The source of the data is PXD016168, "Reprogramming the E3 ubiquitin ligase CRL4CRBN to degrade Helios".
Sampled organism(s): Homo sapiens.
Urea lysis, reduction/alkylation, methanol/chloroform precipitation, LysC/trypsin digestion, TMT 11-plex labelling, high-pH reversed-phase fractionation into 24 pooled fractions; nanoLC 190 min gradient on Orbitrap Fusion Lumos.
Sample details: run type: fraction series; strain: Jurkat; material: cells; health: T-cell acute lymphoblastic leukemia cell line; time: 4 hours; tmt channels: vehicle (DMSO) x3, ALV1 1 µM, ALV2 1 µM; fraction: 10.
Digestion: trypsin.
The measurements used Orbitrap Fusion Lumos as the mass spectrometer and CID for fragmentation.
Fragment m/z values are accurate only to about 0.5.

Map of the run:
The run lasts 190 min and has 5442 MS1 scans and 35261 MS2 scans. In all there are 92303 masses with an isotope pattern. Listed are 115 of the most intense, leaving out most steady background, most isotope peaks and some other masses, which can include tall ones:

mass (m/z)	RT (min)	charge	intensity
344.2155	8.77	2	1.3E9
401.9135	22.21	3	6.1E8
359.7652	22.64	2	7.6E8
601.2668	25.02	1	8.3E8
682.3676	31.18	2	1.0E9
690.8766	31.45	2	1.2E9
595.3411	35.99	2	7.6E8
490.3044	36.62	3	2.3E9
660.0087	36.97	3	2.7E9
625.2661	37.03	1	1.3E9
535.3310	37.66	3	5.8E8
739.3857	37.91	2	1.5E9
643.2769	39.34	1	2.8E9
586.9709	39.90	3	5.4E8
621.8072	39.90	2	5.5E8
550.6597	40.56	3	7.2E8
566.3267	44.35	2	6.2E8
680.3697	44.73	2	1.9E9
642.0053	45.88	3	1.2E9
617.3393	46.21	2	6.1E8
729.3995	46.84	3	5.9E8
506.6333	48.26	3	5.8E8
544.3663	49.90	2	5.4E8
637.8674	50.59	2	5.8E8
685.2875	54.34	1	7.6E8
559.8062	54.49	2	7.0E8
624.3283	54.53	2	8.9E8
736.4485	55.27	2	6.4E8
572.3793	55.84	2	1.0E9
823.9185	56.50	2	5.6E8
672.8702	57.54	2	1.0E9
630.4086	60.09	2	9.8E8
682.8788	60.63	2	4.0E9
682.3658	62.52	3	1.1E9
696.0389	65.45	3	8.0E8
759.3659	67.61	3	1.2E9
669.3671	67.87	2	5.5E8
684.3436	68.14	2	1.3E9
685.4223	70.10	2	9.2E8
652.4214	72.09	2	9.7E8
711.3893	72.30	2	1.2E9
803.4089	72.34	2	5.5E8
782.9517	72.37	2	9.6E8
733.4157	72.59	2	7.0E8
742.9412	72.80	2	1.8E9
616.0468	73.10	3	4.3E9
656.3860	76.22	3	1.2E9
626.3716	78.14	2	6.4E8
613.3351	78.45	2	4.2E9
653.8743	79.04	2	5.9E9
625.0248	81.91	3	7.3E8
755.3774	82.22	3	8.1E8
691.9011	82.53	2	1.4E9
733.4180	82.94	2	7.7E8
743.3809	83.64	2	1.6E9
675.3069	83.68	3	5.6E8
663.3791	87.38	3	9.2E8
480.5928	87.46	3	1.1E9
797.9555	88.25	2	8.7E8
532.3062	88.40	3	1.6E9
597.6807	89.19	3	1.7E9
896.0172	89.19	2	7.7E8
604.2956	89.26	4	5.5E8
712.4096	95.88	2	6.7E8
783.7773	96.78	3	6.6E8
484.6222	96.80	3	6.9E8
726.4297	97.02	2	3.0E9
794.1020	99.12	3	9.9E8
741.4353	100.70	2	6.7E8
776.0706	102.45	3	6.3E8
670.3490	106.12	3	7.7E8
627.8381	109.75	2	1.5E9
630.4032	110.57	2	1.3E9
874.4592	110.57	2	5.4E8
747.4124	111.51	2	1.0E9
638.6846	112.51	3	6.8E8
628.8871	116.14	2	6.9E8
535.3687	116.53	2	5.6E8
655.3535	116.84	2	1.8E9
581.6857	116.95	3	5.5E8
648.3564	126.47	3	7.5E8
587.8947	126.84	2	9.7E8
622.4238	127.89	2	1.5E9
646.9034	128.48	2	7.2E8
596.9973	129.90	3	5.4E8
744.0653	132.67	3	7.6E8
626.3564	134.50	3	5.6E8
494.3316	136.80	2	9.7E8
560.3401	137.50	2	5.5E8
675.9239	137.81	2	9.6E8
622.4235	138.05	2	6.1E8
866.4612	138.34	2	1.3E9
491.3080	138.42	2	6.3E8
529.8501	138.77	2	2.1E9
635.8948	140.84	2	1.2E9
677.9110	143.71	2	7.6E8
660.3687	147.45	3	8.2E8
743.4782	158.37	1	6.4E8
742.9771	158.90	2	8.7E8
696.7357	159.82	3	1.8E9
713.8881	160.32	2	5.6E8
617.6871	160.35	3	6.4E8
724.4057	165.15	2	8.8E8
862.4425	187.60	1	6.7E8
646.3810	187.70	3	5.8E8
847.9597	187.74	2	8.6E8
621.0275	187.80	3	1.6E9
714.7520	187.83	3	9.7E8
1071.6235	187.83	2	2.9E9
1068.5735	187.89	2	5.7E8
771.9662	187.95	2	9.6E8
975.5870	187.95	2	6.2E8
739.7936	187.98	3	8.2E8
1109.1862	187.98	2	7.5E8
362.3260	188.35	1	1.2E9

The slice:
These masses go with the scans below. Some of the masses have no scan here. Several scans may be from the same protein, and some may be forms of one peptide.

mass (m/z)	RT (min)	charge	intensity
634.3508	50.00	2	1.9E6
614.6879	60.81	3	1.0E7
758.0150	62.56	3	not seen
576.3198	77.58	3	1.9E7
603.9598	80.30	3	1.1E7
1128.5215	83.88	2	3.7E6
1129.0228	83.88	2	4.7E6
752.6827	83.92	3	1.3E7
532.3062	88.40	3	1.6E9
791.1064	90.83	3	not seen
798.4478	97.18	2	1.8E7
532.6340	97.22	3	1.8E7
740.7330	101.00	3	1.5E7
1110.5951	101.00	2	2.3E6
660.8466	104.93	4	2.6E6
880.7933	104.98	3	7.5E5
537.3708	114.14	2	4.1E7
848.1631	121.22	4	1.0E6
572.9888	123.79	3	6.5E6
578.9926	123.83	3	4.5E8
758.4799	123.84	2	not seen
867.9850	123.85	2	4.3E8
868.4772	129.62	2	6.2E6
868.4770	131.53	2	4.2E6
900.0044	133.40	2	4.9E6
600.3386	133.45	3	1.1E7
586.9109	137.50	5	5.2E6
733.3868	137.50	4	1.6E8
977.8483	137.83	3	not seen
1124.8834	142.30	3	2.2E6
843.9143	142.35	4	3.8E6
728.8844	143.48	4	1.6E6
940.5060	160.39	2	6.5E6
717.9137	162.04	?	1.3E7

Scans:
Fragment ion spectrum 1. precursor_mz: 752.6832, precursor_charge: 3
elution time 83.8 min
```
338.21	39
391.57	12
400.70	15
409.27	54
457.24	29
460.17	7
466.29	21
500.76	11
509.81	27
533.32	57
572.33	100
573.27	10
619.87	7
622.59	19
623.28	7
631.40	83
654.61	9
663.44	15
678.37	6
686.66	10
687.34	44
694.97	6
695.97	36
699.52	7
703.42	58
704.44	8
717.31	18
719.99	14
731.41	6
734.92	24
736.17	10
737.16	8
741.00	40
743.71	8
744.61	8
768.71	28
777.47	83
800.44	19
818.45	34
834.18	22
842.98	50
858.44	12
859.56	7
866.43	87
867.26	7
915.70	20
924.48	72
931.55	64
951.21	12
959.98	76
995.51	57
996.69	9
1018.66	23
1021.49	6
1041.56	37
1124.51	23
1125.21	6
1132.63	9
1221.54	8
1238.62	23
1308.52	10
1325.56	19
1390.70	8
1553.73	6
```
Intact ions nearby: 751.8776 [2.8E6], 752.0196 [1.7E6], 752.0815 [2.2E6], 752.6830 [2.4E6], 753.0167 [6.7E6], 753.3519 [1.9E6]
Suggested sequence: (tmt)-SSEPSTLSNEEYMYAYR (confidence 99%)
What each peak is:
338.21 y2
409.27 y3
466.29 b7 2+
500.76 b8-H2O 2+
509.81 b8 2+
533.32 b3
572.33 y4
573.27 y4 isotope
619.87 y9 2+
622.59 b10-H2O 2+
631.40 b10 2+
663.44 y10 2+
695.97 b11 2+
699.52 b5-H2O
703.42 y5
704.44 y5 isotope
717.31 b5
719.99 y11 2+
777.47 b12 2+
800.44 b6-H2O
818.45 b6
834.18 b13-H2O 2+
842.98 b13 2+
866.43 y6
867.26 y6 isotope
915.70 b14-H2O 2+
924.48 b14 2+
931.55 b7
951.21 b15-H2O 2+
959.98 b15 2+
995.51 y7
996.69 y7 isotope
1018.66 b8
1041.56 b16 2+
1124.51 y8
1132.63 b9
1221.54 y9-NH3
1238.62 y9
1308.52 y10-NH3
1325.56 y10
1390.70 b11
1553.73 b12

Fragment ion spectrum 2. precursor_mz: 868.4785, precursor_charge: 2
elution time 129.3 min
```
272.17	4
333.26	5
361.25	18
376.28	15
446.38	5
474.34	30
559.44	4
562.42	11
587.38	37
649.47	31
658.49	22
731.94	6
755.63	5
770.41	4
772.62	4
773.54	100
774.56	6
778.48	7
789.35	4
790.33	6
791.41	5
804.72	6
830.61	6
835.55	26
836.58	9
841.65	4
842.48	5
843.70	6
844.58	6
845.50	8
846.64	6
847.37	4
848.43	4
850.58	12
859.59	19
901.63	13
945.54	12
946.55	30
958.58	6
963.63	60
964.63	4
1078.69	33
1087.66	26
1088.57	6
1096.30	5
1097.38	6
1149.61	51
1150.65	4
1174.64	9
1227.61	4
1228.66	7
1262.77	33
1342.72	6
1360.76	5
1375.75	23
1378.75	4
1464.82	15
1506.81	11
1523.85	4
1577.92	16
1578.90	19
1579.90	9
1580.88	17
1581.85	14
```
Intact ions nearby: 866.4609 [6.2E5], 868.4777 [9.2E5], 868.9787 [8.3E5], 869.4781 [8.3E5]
Suggested sequence: (tmt)-MLLADQGQ(deam)SWK(tmt) (confidence 99%)
What each peak is:
333.26 a1
361.25 b1
376.28 y1
446.38 a2
474.34 b2
559.44 a3
562.42 y2
587.38 b3
649.47 y3
658.49 b4
755.63 b5-H2O
773.54 b5
774.56 b5 isotope
778.48 y4
835.55 y5
836.58 y5 isotope
859.59 precursor-H2O 2+
901.63 b6
945.54 y6-H2O
946.55 y6-NH3
958.58 b7
963.63 y6
964.63 y6 isotope
1078.69 y7
1087.66 b8
1088.57 b8 isotope
1149.61 y8
1150.65 y8 isotope
1174.64 b9
1262.77 y9
1342.72 b10-H2O
1360.76 b10
1375.75 y10

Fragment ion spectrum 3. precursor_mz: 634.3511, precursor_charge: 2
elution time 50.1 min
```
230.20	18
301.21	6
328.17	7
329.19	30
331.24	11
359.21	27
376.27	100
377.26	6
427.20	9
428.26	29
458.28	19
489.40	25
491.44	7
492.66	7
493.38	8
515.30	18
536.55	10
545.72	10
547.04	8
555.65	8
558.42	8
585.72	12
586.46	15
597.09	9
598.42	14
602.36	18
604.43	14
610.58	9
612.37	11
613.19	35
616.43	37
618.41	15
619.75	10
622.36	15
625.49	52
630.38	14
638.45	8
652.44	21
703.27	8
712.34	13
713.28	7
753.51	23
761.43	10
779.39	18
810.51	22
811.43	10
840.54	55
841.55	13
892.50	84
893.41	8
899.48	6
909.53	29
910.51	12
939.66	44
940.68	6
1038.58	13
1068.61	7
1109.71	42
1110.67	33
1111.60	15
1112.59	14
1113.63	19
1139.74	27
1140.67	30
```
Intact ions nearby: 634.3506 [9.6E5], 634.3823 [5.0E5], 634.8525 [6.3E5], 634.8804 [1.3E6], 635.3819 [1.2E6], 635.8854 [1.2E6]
Suggested sequence: (tmt)-EVGDFDK(tmt) (confidence 99%)
What each peak is:
331.24 a1
359.21 b1
376.27 y1
458.28 b2
491.44 y2
515.30 b3
602.36 a4
612.37 b4-H2O
625.49 precursor-H2O 2+
630.38 b4
638.45 y3
753.51 y4
810.51 y5
811.43 y5 isotope
892.50 b6
893.41 b6 isotope
909.53 y6
910.51 y6 isotope

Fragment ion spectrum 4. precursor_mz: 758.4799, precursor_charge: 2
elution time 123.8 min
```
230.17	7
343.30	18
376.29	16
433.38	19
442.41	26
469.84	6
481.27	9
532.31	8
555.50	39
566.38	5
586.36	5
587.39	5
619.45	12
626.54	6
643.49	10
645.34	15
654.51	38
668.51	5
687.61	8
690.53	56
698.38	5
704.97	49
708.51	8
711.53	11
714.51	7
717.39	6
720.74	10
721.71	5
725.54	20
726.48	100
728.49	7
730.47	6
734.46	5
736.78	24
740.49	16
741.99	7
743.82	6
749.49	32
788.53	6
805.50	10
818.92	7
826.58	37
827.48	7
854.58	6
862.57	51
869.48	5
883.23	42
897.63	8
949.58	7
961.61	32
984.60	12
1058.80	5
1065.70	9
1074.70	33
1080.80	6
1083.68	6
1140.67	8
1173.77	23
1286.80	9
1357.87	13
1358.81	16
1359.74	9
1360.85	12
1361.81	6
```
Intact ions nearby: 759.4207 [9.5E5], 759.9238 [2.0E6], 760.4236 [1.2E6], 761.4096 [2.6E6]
Suggested sequence: (tmt)-LVLVGDASVGK(tmt) (confidence 99%)
What each peak is:
343.30 b1
376.29 y1
433.38 y2
442.41 b2
481.27 y8 2+
532.31 y3
555.50 b3
619.45 y4
626.54 a4
654.51 b4
690.53 y5
711.53 b5
749.49 precursor-H2O 2+
788.53 y6-NH3
805.50 y6
826.58 b6
827.48 b6 isotope
862.57 y7
897.63 b7
961.61 y8
984.60 b8
1065.70 b9-H2O
1074.70 y9
1083.68 b9
1140.67 b10
1173.77 y10

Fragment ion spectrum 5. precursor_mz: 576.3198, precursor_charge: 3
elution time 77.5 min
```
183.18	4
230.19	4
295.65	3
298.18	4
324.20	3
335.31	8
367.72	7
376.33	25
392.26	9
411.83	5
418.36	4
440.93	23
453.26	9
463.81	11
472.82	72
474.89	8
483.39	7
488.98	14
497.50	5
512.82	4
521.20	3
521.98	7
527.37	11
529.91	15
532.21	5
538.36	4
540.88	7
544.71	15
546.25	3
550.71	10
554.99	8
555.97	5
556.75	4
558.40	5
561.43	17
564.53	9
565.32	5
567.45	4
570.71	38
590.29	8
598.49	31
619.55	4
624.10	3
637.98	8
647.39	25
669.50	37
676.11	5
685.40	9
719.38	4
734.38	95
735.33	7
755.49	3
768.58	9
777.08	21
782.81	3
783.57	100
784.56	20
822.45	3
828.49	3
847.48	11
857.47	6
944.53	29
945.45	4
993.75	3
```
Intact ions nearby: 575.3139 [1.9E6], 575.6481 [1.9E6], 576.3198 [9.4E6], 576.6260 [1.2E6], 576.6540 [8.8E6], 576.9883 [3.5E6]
Suggested sequence: (tmt)-ILAAANPISGHYDR (confidence 99%)
What each peak is:
295.65 y4 2+
324.20 y5 2+
367.72 y6 2+
440.93 b7 2+
453.26 y3
463.81 y8-H2O 2+
472.82 y8 2+
497.50 b8 2+
527.37 b3
529.91 y9 2+
540.88 b9 2+
570.71 precursor-H2O 3+
590.29 y4
598.49 b4
637.98 b11 2+
647.39 y5
669.50 b5
719.38 b12 2+
734.38 y6
735.33 y6 isotope
777.08 b13 2+
783.57 b6
784.56 b6 isotope
847.48 y7
944.53 y8
945.45 y8 isotope
993.75 b8

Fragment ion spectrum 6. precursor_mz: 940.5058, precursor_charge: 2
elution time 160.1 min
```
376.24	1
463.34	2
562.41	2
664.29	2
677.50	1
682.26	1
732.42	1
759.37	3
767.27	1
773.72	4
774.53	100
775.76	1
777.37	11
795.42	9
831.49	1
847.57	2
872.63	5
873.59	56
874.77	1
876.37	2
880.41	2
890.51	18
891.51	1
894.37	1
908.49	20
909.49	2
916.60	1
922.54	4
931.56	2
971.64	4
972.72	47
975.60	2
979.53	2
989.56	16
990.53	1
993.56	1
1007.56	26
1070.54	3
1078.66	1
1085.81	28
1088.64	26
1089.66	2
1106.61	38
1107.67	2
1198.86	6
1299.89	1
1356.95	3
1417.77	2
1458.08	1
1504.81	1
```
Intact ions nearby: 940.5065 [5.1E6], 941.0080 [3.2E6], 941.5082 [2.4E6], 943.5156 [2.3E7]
Suggested sequence: C(cam)DFTGTLIVVPDVSK(tmt) (confidence 99%)
What each peak is:
463.34 y2
562.41 y3
664.29 b6-H2O
677.50 y4
774.53 y5
777.37 b7-H2O
795.42 b7
873.59 y6
874.77 y6 isotope
890.51 b8-H2O
891.51 b8-H2O isotope
908.49 b8
909.49 b8 isotope
972.72 y7
989.56 b9-H2O
990.53 b9-H2O isotope
1007.56 b9
1085.81 y8
1088.64 b10-H2O
1089.66 b10-H2O isotope
1106.61 b10
1107.67 b10 isotope
1198.86 y9
1356.95 y11
1417.77 b13
1504.81 b14

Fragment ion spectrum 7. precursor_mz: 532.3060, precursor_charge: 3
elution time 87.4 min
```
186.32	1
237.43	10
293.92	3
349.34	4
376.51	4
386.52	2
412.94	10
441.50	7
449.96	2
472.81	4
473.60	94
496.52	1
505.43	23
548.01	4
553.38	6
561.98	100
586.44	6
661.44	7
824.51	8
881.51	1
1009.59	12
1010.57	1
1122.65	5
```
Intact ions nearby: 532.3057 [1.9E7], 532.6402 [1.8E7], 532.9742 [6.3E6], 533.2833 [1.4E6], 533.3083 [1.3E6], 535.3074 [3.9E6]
Suggested sequence: (tmt)-ASC(cam)LYGQLPK(tmt) (confidence 99%)
What each peak is:
237.43 y2 2+
293.92 y3 2+
376.51 y1
412.94 b5 2+
441.50 b6 2+
473.60 y2
505.43 b7 2+
561.98 b8 2+
586.44 y3
661.44 b4
824.51 b5
881.51 b6
1009.59 b7
1010.57 b7 isotope
1122.65 b8

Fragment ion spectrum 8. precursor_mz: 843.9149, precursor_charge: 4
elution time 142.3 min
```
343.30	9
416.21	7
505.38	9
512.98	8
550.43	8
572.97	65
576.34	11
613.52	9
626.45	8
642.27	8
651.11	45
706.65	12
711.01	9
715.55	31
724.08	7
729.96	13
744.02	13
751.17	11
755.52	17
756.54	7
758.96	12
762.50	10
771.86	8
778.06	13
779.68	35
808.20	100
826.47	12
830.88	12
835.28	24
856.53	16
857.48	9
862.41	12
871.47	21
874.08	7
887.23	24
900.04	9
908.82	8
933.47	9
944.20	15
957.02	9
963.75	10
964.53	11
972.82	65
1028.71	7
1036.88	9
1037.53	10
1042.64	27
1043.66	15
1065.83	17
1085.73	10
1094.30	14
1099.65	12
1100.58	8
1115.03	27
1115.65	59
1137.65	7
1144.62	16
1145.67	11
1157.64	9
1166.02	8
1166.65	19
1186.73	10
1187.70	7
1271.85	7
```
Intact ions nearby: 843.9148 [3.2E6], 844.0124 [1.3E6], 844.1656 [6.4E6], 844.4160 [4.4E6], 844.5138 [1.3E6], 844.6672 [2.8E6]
Suggested sequence: (tmt)-LPWETWGSGGEGNSAGGAERPGPMGEAEK(tmt) (confidence 99%)
What each peak is:
343.30 b1
505.38 y2
572.97 y9 2+
576.34 y3
626.45 b3
651.11 y10 2+ or b10 2+
711.01 y20 3+
715.55 y11 2+ or b11 2+
729.96 y21 3+
751.17 y12 2+
755.52 b4
756.54 b4 isotope
758.96 y22 3+
762.50 y5
778.06 y23 3+
779.68 y13 2+
808.20 y14 2+
856.53 b5
857.48 b5 isotope
887.23 y16 2+
908.82 b16 2+
944.20 y17 2+
963.75 b18-H2O 2+ or y18-H2O 2+
972.82 y18 2+ or b18 2+
1036.88 y19 2+ or b19 2+
1042.64 b6
1043.66 b6 isotope
1065.83 y20 2+
1094.30 y21 2+
1099.65 b7
1100.58 b7 isotope
1115.03 b20 2+
1137.65 y22 2+
1144.62 y9
1145.67 y9 isotope
1166.02 y23 2+
1186.73 b8
1187.70 b8 isotope

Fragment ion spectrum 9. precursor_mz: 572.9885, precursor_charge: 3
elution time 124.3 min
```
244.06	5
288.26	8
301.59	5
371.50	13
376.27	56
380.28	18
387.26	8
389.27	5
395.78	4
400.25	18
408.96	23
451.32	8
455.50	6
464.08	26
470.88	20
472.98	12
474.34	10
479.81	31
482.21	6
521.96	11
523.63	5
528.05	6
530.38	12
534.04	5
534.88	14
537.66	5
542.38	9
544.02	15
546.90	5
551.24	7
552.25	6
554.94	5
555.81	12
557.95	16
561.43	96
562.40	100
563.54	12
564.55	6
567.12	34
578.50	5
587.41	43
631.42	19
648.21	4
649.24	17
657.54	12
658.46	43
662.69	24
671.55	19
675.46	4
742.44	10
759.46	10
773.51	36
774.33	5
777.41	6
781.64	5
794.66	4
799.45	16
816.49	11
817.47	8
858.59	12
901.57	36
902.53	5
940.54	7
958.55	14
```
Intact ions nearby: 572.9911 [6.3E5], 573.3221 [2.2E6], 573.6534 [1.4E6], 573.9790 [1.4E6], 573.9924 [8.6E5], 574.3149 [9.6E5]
Suggested sequence: unassigned

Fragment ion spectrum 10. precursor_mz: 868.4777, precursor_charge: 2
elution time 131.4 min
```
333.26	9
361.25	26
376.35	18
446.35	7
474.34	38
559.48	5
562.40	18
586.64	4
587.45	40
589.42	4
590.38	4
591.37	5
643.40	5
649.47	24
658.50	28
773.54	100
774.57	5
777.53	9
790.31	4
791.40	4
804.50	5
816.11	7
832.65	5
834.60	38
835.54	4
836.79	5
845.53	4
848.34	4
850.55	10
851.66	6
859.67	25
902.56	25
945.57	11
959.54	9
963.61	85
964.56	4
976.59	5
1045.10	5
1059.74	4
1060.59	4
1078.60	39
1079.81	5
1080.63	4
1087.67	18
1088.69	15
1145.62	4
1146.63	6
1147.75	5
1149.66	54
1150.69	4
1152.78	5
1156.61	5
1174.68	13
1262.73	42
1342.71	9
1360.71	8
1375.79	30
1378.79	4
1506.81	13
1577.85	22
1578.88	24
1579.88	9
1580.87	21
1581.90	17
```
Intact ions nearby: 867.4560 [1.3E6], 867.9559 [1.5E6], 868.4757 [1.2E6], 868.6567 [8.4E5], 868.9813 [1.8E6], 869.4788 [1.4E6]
The same precursor as scan 2, but 2 min later. A modification may sit on another residue here, which would move the fragments between the two sites. Shared peaks include scan 2's y1, y2, y3, y6, y7, y8, y9 and y10.
Suggested sequence: (tmt)-MLLADQ(deam)GQSWK(tmt) (confidence 99%)
What each peak is:
333.26 a1
361.25 b1
376.35 y1
446.35 a2
474.34 b2
559.48 a3
562.40 y2
587.45 b3
649.47 y3
658.50 b4
773.54 b5
774.57 b5 isotope
777.53 y4
834.60 y5
835.54 y5 isotope
859.67 precursor-H2O 2+
902.56 b6
945.57 y6-H2O
959.54 b7
963.61 y6
964.56 y6 isotope
1059.74 a8
1078.60 y7
1087.67 b8
1088.69 b8 isotope
1146.63 a9
1149.66 y8
1150.69 y8 isotope
1156.61 b9-H2O
1174.68 b9
1262.73 y9
1342.71 b10-H2O
1360.71 b10
1375.79 y10

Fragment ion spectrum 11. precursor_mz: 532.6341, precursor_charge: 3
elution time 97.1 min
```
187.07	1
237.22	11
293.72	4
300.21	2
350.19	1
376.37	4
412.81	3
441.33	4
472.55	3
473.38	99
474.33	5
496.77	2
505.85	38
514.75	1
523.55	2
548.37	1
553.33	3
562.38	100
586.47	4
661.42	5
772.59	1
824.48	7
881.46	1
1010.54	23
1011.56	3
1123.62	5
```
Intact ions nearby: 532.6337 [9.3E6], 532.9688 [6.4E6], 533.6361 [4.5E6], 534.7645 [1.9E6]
Compared with scan 7, this peptide measures about 0.98 Da heavier. Recurring here: that scan's b6 2+, b7 2+, b8 2+, y1, y2, y2 2+, y3 and y3 2+.
Suggested sequence: (tmt)-ASC(cam)LYGQ(deam)LPK(tmt) (confidence 99%)
What each peak is:
237.22 y2 2+
293.72 y3 2+
376.37 y1
412.81 b5 2+
441.33 b6 2+
473.38 y2
474.33 y2 isotope
505.85 b7 2+
548.37 b3
553.33 b8-H2O 2+
562.38 b8 2+
586.47 y3
661.42 b4
772.59 y5
824.48 b5
881.46 b6
1010.54 b7
1011.56 b7 isotope
1123.62 b8

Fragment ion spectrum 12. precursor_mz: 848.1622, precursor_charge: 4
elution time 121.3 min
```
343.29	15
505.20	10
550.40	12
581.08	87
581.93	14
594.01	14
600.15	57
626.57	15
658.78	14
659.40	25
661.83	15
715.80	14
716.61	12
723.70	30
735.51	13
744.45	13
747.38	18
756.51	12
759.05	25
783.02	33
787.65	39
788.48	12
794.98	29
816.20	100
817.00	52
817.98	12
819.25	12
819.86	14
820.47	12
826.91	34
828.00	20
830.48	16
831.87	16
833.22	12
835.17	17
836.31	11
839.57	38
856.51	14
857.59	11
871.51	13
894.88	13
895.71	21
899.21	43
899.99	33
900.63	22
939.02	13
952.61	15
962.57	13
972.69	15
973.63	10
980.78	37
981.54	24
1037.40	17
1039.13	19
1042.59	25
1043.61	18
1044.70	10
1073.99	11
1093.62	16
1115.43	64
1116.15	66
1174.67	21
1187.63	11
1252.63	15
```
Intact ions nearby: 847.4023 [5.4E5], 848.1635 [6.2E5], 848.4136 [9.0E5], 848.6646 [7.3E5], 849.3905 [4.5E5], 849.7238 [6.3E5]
Relative to scan 8, this peptide measures about 16.99 Da heavier. Recurring here: scan 8's b1, b3, b5, b6, b20 2+ and y2. Moved by the same mass, divided by the ion's charge: that scan's y9 2+ to 581.08, y14 2+ to 816.20, y17 2+ to 952.61, y20 2+ to 1073.99, y23 2+ to 1174.67.
Suggested sequence: (tmt)-LPWETWGSGGEGN(deam)SAGGAERPGPM(ox)GEAEK(tmt) (confidence 75%); (tmt)-LPWETWGSGGEGNSAGGAERPGPM(ox)GEAEK(tmt) via the M+1 peak (confidence 15%)
What each peak is under the best match:
343.29 b1
505.20 y2
581.08 y9 2+
626.57 b3
723.70 y11 2+
787.65 y13 2+
816.20 y14 2+
856.51 b5
871.51 b15-H2O 2+
894.88 y16 2+
952.61 y17 2+
980.78 y18 2+
1042.59 b6
1043.61 b6 isotope
1073.99 y20 2+
1115.43 b20 2+
1174.67 y23 2+

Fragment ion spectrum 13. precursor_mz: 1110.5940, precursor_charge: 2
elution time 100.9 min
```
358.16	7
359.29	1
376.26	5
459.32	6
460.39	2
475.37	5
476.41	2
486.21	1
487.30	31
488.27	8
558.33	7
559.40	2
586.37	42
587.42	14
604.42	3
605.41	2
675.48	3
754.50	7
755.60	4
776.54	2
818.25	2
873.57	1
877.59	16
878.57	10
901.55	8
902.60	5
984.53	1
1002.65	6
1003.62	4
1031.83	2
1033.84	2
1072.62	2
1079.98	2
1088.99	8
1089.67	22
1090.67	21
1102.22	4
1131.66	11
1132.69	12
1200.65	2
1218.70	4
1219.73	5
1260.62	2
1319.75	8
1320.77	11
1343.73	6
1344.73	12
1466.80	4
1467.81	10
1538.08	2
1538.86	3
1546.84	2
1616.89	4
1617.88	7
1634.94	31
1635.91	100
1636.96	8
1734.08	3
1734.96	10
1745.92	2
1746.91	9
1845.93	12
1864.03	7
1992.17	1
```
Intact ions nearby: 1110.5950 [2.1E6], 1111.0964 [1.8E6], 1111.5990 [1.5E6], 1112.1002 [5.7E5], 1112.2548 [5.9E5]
Suggested sequence: (tmt)-QEVPAFTEPDTTAEVK(tmt) (confidence 99%)
What each peak is:
358.16 b1
376.26 y1
459.32 a2
475.37 y2
476.41 y2 isotope
487.30 b2
488.27 b2 isotope
558.33 a3
586.37 b3
604.42 y3
675.48 y4
754.50 b5
755.60 b5 isotope
776.54 y5
873.57 a6
877.59 y6
878.57 y6 isotope
901.55 b6
902.60 b6 isotope
984.53 b7-H2O
1002.65 b7
1003.62 b7 isotope
1072.62 y8-NH3
1089.67 y8
1131.66 b8
1200.65 y9-H2O
1218.70 y9
1319.75 y10
1343.73 b10
1466.80 y11
1617.88 y13-NH3
1634.94 y13
1734.08 y14
1745.92 b14
1845.93 y15-NH3

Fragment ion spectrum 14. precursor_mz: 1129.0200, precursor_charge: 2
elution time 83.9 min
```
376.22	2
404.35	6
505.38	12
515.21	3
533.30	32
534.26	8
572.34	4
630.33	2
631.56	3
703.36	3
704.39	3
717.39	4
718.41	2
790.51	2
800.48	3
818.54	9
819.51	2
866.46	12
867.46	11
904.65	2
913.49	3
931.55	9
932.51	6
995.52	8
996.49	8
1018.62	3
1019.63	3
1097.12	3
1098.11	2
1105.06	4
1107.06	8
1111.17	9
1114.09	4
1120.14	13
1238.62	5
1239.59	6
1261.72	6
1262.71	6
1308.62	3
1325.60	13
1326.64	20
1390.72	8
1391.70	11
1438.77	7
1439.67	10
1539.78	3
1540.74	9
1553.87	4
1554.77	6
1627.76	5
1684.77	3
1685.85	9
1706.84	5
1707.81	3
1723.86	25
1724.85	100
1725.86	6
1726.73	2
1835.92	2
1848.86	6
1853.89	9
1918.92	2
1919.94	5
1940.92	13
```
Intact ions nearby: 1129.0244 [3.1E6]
Suggested sequence: (tmt)-SSEPSTLSNEEYMYAYR via the M+1 peak (confidence 65%); (tmt)-SSEPSTLSN(deam)EEYMYAYR (confidence 30%)
Deamidation and a 13C precursor both add about 1 Da.
What each peak is under the best match:
376.22 a2
404.35 b2
505.38 a3
515.21 b3-H2O
533.30 b3
534.26 b3 isotope
572.34 y4
630.33 b4
703.36 y5
717.39 b5
790.51 a6
800.48 b6-H2O
818.54 b6
819.51 b6 isotope
866.46 y6
913.49 b7-H2O
931.55 b7
932.51 b7 isotope
995.52 y7
1018.62 b8
1238.62 y9
1261.72 b10
1262.71 b10 isotope
1308.62 y10-NH3
1325.60 y10
1390.72 b11
1438.77 y11
1539.78 y12
1553.87 b12
1684.77 b13
1706.84 y14-NH3
1707.81 y14-NH3 isotope
1723.86 y14
1835.92 y15-NH3
1918.92 b15

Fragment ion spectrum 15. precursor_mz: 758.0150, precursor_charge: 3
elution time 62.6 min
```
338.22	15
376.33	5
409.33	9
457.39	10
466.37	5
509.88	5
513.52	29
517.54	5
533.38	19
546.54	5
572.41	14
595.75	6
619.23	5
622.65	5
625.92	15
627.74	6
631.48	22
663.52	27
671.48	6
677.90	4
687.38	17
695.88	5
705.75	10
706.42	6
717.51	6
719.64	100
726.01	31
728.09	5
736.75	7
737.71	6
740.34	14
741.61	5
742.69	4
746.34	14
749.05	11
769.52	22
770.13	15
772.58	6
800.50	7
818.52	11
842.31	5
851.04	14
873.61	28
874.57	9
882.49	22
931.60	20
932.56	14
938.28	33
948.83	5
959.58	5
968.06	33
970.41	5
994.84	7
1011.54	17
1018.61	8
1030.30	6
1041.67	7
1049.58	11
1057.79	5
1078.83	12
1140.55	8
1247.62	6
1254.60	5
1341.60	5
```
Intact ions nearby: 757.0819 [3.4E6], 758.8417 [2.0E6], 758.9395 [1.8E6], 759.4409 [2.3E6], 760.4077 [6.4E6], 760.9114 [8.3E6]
Compared with scan 1, this peptide measures about 16.00 Da heavier. Shared peaks include that scan's b7, b8, b8 2+, b10 2+, b11 2+, y2, y3 and y4. Moved by the same mass, divided by the ion's charge: that scan's b13 2+ to 851.04, b15 2+ to 968.06, b16 2+ to 1049.58, y6 to 882.49, y7 to 1011.54.
Suggested sequence: (tmt)-SSEPSTLSNEEYM(ox)YAYR (confidence 99%)
What each peak is:
338.22 y2
376.33 a2
409.33 y3
509.88 b8 2+
533.38 b3
572.41 y4
631.48 b10 2+
671.48 y10 2+
695.88 b11 2+
717.51 b5
719.64 y5 or y11-NH3 2+
728.09 y11 2+
769.52 y12-H2O 2+
800.50 b6-H2O
818.52 b6
851.04 b13 2+
882.49 y6
931.60 b7
968.06 b15 2+
1011.54 y7
1018.61 b8
1049.58 b16 2+
1140.55 y8
1254.60 y9
1341.60 y10

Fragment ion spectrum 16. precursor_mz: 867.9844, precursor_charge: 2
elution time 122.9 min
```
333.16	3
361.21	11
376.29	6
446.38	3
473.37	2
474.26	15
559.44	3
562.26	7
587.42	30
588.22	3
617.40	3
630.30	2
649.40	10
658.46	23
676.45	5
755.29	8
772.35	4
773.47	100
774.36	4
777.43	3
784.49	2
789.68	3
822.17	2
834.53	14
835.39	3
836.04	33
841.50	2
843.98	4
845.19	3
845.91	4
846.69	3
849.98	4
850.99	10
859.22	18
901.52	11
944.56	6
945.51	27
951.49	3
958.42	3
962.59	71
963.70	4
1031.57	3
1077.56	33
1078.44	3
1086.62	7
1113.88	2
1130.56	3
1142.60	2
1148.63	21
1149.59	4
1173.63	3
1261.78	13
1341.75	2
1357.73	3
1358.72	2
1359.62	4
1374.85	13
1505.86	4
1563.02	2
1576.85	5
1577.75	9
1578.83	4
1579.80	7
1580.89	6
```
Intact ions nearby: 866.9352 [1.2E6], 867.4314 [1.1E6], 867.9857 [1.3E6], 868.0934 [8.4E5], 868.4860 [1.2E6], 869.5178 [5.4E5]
Relative to scan 10, the neutral mass is about 0.99 Da lighter. Recurring here: scan 10's b3, b4, b5, y1, y2, y3, y4 and y5.
Suggested sequence: (tmt)-MLLADQGQSWK(tmt) (confidence 99%)
What each peak is:
333.16 a1
361.21 b1
376.29 y1
446.38 a2
474.26 b2
559.44 a3
562.26 y2
587.42 b3
588.22 b3 isotope
649.40 y3
658.46 b4
773.47 b5
774.36 b5 isotope
777.43 y4
834.53 y5
835.39 y5 isotope
859.22 precursor-H2O 2+
901.52 b6
944.56 y6-H2O
945.51 y6-NH3
958.42 b7
962.59 y6
963.70 y6 isotope
1077.56 y7
1078.44 y7 isotope
1086.62 b8
1130.56 y8-H2O
1148.63 y8
1149.59 y8 isotope
1173.63 b9
1261.78 y9
1341.75 b10-H2O
1357.73 y10-NH3
1358.72 y10-NH3 isotope
1359.62 b10
1374.85 y10

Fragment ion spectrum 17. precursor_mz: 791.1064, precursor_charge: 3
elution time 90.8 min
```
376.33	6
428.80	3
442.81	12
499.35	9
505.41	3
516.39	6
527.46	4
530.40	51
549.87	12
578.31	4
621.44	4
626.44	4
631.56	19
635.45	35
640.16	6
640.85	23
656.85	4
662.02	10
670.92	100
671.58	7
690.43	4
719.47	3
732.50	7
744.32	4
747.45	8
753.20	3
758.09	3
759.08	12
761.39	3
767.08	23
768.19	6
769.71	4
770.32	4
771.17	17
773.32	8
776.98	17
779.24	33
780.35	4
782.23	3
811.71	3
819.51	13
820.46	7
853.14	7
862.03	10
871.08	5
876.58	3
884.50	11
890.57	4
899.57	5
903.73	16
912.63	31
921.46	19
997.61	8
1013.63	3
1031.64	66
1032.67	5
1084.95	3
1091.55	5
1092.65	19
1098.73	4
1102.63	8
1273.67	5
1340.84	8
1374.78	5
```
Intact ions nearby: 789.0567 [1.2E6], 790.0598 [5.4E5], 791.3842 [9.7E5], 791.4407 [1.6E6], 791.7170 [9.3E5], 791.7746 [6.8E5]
Suggested sequence: (tmt)-LIAYGHLTGNAPDSTTPGK(tmt) (confidence 99%)
What each peak is:
376.33 y1
442.81 b6 2+
499.35 b7 2+ or a3
516.39 y8 2+
527.46 b3
530.40 y3
549.87 b8 2+
578.31 b9 2+
631.56 y4
635.45 b10 2+
662.02 b11-H2O 2+
670.92 b11 2+
690.43 b4
732.50 y5
747.45 b5
776.98 b13 2+
819.51 y6
862.03 b15-H2O 2+
871.08 b15 2+
884.50 b6
912.63 b16-H2O 2+
921.46 b16 2+
997.61 b7
1013.63 y8-H2O
1031.64 y8
1032.67 y8 isotope
1098.73 b8
1102.63 y9
1273.67 y11
1340.84 b11
1374.78 y12

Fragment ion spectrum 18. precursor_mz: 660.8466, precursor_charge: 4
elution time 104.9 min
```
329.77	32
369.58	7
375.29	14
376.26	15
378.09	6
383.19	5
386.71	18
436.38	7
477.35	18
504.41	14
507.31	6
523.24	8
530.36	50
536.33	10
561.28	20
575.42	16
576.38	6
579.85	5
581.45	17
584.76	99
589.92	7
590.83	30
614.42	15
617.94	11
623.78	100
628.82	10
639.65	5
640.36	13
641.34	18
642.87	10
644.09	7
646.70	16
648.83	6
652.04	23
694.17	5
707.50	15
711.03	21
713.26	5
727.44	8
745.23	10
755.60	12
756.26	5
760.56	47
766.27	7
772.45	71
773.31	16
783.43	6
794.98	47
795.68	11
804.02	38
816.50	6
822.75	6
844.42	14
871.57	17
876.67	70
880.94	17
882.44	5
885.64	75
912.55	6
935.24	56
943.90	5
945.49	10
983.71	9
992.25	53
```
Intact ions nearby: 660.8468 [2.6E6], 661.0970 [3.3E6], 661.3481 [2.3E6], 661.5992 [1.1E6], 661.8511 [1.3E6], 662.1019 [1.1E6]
Suggested sequence: (tmt)-DSPLEHHLYVVSYVNPGEVTR (confidence 99%)
What each peak is:
329.77 y6 2+
375.29 y3
386.71 y7 2+ or b5 2+
436.38 y8 2+
504.41 y4
561.28 y5 or y10 2+
579.85 b8 2+
590.83 b13 3+
614.42 a4
623.78 b14 3+
640.36 y6-H2O
641.34 y6-NH3
711.03 b10 2+
760.56 b11 2+
772.45 y7
773.31 y7 isotope
794.98 b12-H2O 2+
804.02 b12 2+
871.57 y8
876.67 b13-H2O 2+
885.64 b13 2+
935.24 b14 2+
992.25 b15 2+

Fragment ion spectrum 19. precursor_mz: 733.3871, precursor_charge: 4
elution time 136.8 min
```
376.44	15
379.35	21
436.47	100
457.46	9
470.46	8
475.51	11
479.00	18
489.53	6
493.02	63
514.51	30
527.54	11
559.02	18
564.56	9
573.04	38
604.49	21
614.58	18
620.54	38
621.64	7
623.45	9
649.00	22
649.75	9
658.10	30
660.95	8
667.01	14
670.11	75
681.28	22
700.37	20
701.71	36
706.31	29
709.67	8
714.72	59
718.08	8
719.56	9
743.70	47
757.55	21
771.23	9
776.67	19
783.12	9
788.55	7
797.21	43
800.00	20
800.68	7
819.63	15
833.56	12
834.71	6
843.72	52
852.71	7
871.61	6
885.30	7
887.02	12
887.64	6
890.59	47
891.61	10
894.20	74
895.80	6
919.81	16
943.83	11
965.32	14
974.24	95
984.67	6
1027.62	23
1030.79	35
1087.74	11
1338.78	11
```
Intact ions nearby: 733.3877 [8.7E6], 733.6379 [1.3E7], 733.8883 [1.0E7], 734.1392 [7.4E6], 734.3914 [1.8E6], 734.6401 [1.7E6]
Suggested sequence: (tmt)-NLYHNLC(cam)TSLFPTIHGNDEVK(tmt) (confidence 99%)
What each peak is:
376.44 y1
379.35 b4 2+
436.47 b5 2+
457.46 b2 or y2-H2O
475.51 y2
493.02 b6 2+
514.51 y7 2+
573.04 b7 2+
604.49 y3
620.54 b3
621.64 b3 isotope
623.45 b8 2+
660.95 y10-H2O 2+
667.01 b9 2+
670.11 y10 2+
700.37 b16 3+
719.56 y4
743.70 y11 2+
757.55 b4
776.67 b18 3+
797.21 b11 2+
800.00 y12 2+
819.63 b19 3+ or y19-H2O 3+
833.56 y5
834.71 y5 isotope
843.72 y13 2+
852.71 b20 3+
871.61 b5
885.30 y14-H2O 2+
887.02 b13-H2O 2+
890.59 y6
891.61 y6 isotope
894.20 y14 2+
943.83 b14-H2O 2+
974.24 y15 2+
984.67 b6
1027.62 y7
1030.79 y16 2+
1087.74 y17 2+
1338.78 y10

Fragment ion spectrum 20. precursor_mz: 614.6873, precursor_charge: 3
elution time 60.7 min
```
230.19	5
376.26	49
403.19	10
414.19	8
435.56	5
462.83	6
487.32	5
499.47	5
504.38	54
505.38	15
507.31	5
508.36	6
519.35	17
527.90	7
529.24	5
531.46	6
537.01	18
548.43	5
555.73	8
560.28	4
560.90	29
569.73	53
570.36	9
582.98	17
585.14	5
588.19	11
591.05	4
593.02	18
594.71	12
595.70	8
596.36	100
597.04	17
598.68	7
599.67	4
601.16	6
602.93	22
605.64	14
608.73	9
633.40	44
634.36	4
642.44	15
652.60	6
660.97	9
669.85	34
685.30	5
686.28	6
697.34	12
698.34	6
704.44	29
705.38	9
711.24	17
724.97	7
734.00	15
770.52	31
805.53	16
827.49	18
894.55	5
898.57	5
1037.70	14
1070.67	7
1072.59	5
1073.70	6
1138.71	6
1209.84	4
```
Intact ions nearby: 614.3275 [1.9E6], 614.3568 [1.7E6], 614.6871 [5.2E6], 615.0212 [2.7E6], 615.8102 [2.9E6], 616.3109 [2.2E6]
Suggested sequence: (tmt)-NQGLQGPLTAEQK(tmt) (confidence 99%)
What each peak is:
376.26 y1
403.19 y5 2+
414.19 b6 2+
462.83 b7 2+
487.32 y2-NH3
499.47 y7-H2O 2+
504.38 y2
505.38 y2 isotope
508.36 y7 2+
519.35 b8 2+
527.90 y8-H2O 2+
529.24 b3
537.01 y8 2+
560.90 b9-H2O 2+
569.73 b9 2+
596.36 b10-H2O 2+
601.16 y9 2+
605.64 b10 2+
608.73 precursor-H2O 3+
633.40 y3
634.36 y3 isotope
642.44 b4
660.97 b11-H2O 2+
669.85 b11 2+
704.44 y4
705.38 y4 isotope
724.97 b12-H2O 2+
734.00 b12 2+
770.52 b5
805.53 y5
827.49 b6
1037.70 b8
1072.59 y8
1138.71 b9
1209.84 b10

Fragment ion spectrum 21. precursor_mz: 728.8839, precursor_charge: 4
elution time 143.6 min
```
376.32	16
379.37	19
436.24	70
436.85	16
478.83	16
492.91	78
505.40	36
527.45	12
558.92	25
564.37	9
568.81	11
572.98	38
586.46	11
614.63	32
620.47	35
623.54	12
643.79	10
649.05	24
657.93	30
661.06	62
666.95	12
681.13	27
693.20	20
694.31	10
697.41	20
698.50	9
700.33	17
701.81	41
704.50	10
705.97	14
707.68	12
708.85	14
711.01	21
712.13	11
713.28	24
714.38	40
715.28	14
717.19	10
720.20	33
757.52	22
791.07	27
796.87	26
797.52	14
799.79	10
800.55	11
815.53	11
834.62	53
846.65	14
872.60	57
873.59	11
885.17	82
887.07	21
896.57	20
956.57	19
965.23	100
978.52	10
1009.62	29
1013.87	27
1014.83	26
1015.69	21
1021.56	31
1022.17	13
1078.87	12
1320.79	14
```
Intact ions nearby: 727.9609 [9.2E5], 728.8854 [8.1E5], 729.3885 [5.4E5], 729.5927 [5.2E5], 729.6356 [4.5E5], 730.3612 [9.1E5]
Suggested sequence: (tmt)-NLYHNLC(cam)TSLFPTIHGNDE(-h2o)VK(tmt) (confidence 45%); (tmt)-NLYHNLC(cam)TSLFPTIHGND(-h2o)EVK(tmt) (confidence 45%)
Positional isomers that this scan does not fully resolve.
What each peak is under the best match:
376.32 y1
379.37 b4 2+
436.24 b5 2+
492.91 b6 2+
505.40 y7 2+
572.98 b7 2+
586.46 y3
620.47 b3
623.54 b8 2+
661.06 y10 2+
666.95 b9 2+
700.33 b16 3+
757.52 b4
791.07 y12 2+
796.87 b11 2+
815.53 y5
834.62 y13 2+
872.60 y6
873.59 y6 isotope
885.17 y14 2+
887.07 b13-H2O 2+
965.23 y15 2+
1009.62 y7
1078.87 y17 2+
1320.79 y10

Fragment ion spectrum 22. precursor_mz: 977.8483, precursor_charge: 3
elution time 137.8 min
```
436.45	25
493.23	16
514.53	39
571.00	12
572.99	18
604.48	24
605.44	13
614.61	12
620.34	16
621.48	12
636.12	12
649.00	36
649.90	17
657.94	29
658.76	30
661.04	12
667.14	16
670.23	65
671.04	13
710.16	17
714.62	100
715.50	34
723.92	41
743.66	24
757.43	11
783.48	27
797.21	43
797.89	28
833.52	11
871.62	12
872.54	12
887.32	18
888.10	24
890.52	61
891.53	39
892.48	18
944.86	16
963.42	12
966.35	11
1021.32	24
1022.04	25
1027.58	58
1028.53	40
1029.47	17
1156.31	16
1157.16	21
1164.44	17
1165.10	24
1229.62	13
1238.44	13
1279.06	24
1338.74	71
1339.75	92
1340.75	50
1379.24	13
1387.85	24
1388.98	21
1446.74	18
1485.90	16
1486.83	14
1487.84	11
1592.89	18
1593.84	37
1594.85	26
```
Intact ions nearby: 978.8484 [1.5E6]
Suggested sequence: (tmt)-NLYHNLC(cam)TSLFPTIHGNDEVK(tmt) via the M+1 peak (confidence 90%); (tmt)-NLYHN(deam)LC(cam)TSLFPTIHGNDEVK(tmt) (confidence 5%)
Deamidation and a 13C precursor both add about 1 Da.
What each peak is under the best match:
436.45 b5 2+
514.53 y7 2+
571.00 y8 2+
572.99 b7 2+
604.48 y3
620.34 b3
661.04 y10-H2O 2+
667.14 b9 2+
670.23 y10 2+
714.62 b10-H2O 2+
743.66 y11 2+
757.43 b4
797.21 b11 2+
833.52 y5
871.62 b5
890.52 y6
891.53 y6 isotope
1021.32 b15 2+
1027.58 y7
1028.53 y7 isotope
1156.31 y18 2+
1164.44 b18 2+
1338.74 y10
1485.90 y11
1486.83 y11 isotope
1592.89 b11

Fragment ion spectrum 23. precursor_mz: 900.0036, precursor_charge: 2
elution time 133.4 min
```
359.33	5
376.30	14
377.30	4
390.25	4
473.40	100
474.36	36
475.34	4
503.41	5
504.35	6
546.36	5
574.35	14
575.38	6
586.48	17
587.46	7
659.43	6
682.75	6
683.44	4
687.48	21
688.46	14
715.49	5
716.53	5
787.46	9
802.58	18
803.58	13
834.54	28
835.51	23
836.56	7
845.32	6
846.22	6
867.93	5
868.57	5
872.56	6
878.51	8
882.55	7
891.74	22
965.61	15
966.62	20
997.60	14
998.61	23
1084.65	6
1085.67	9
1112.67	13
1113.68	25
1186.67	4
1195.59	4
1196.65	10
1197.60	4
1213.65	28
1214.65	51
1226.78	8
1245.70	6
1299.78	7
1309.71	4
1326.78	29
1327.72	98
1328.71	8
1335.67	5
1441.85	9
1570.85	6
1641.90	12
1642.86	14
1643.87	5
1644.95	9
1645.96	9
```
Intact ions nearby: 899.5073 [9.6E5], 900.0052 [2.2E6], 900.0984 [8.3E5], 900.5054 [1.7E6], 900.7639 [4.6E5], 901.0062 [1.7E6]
Suggested sequence: (tmt)-ENTLFYSEIPK(tmt) (confidence 99%)
What each peak is:
376.30 y1
377.30 y1 isotope
473.40 y2
474.36 y2 isotope
546.36 a3
574.35 b3
575.38 b3 isotope
586.48 y3
587.46 y3 isotope
659.43 a4
687.48 b4
715.49 y4
802.58 y5
834.54 b5
965.61 y6
997.60 b6
1084.65 b7
1112.67 y7
1195.59 b8-H2O
1196.65 b8-NH3
1197.60 b8-NH3 isotope
1213.65 b8
1326.78 y9 or b9

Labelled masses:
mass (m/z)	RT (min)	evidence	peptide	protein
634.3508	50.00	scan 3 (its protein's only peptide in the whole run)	(tmt)-EVGDFDK(tmt)	SAMTOR (rests on one peptide)
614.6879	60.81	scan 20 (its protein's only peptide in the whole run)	(tmt)-NQGLQGPLTAEQK(tmt)	CWC25 (rests on one peptide)
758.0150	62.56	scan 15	(tmt)-SSEPSTLSNEEYM(ox)YAYR	RFX5
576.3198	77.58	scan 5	(tmt)-ILAAANPISGHYDR	MCM6
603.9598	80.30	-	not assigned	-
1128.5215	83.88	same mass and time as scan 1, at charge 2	(tmt)-SSEPSTLSNEEYMYAYR	RFX5
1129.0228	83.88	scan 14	(tmt)-SSEPSTLSNEEYMYAYR via the M+1 peak (uncertain)	RFX5
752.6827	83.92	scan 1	(tmt)-SSEPSTLSNEEYMYAYR	RFX5
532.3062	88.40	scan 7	(tmt)-ASC(cam)LYGQLPK(tmt)	GSTP1
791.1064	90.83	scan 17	(tmt)-LIAYGHLTGNAPDSTTPGK(tmt)	ARFGEF1
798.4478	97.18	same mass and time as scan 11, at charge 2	(tmt)-ASC(cam)LYGQ(deam)LPK(tmt)	GSTP1
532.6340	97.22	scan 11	(tmt)-ASC(cam)LYGQ(deam)LPK(tmt)	GSTP1
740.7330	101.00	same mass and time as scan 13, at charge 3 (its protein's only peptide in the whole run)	(tmt)-QEVPAFTEPDTTAEVK(tmt)	TRIP4 (rests on one peptide)
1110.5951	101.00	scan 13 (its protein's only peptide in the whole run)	(tmt)-QEVPAFTEPDTTAEVK(tmt)	TRIP4 (rests on one peptide)
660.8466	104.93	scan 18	(tmt)-DSPLEHHLYVVSYVNPGEVTR	DPP8
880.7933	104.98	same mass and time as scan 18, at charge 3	(tmt)-DSPLEHHLYVVSYVNPGEVTR	DPP8
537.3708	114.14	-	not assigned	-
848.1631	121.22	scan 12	(tmt)-LPWETWGSGGEGN(deam)SAGGAERPGPM(ox)GEAEK(tmt) (modification uncertain)	RFX5
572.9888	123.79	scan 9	not assigned	-
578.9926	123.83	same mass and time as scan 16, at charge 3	(tmt)-MLLADQGQSWK(tmt)	GSTP1
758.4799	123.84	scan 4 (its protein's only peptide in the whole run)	(tmt)-LVLVGDASVGK(tmt)	RAB43 (rests on one peptide)
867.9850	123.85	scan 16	(tmt)-MLLADQGQSWK(tmt)	GSTP1
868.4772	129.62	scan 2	(tmt)-MLLADQGQ(deam)SWK(tmt)	GSTP1
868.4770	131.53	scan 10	(tmt)-MLLADQ(deam)GQSWK(tmt)	GSTP1
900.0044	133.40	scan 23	(tmt)-ENTLFYSEIPK(tmt)	DPP8
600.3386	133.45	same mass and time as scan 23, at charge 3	(tmt)-ENTLFYSEIPK(tmt)	DPP8
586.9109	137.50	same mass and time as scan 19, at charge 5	(tmt)-NLYHNLC(cam)TSLFPTIHGNDEVK(tmt)	MCM6
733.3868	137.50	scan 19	(tmt)-NLYHNLC(cam)TSLFPTIHGNDEVK(tmt)	MCM6
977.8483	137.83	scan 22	(tmt)-NLYHNLC(cam)TSLFPTIHGNDEVK(tmt) via the M+1 peak	MCM6
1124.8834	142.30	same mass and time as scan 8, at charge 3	(tmt)-LPWETWGSGGEGNSAGGAERPGPMGEAEK(tmt)	RFX5
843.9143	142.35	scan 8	(tmt)-LPWETWGSGGEGNSAGGAERPGPMGEAEK(tmt)	RFX5
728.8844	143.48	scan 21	(tmt)-NLYHNLC(cam)TSLFPTIHGNDE(-h2o)VK(tmt) (site uncertain)	MCM6
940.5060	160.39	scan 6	C(cam)DFTGTLIVVPDVSK(tmt)	MCM6
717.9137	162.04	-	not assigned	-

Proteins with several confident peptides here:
- Scans 1, 8, 12, 14 and 15: 2 peptides of DNA-binding protein RFX5 (RFX5, P48382). These scans cover residues 78-94 and 498-526 of its 616 residues.
- Scans 2, 7, 10, 11 and 16: 2 peptides of Glutathione S-transferase P (GSTP1, P09211). These scans cover residues 20-30 and 46-55 of its 210 residues.
- Scans 5, 6, 19, 21 and 22: 3 peptides of DNA replication licensing factor MCM6 (MCM6, Q14566). These scans cover residues 242-256, 345-365 and 499-512 of its 821 residues.
- Scans 18 and 23: 2 peptides of Dipeptidyl peptidase 8 (DPP8, Q6V1X1). These scans cover residues 110-120 and 545-565 of its 898 residues.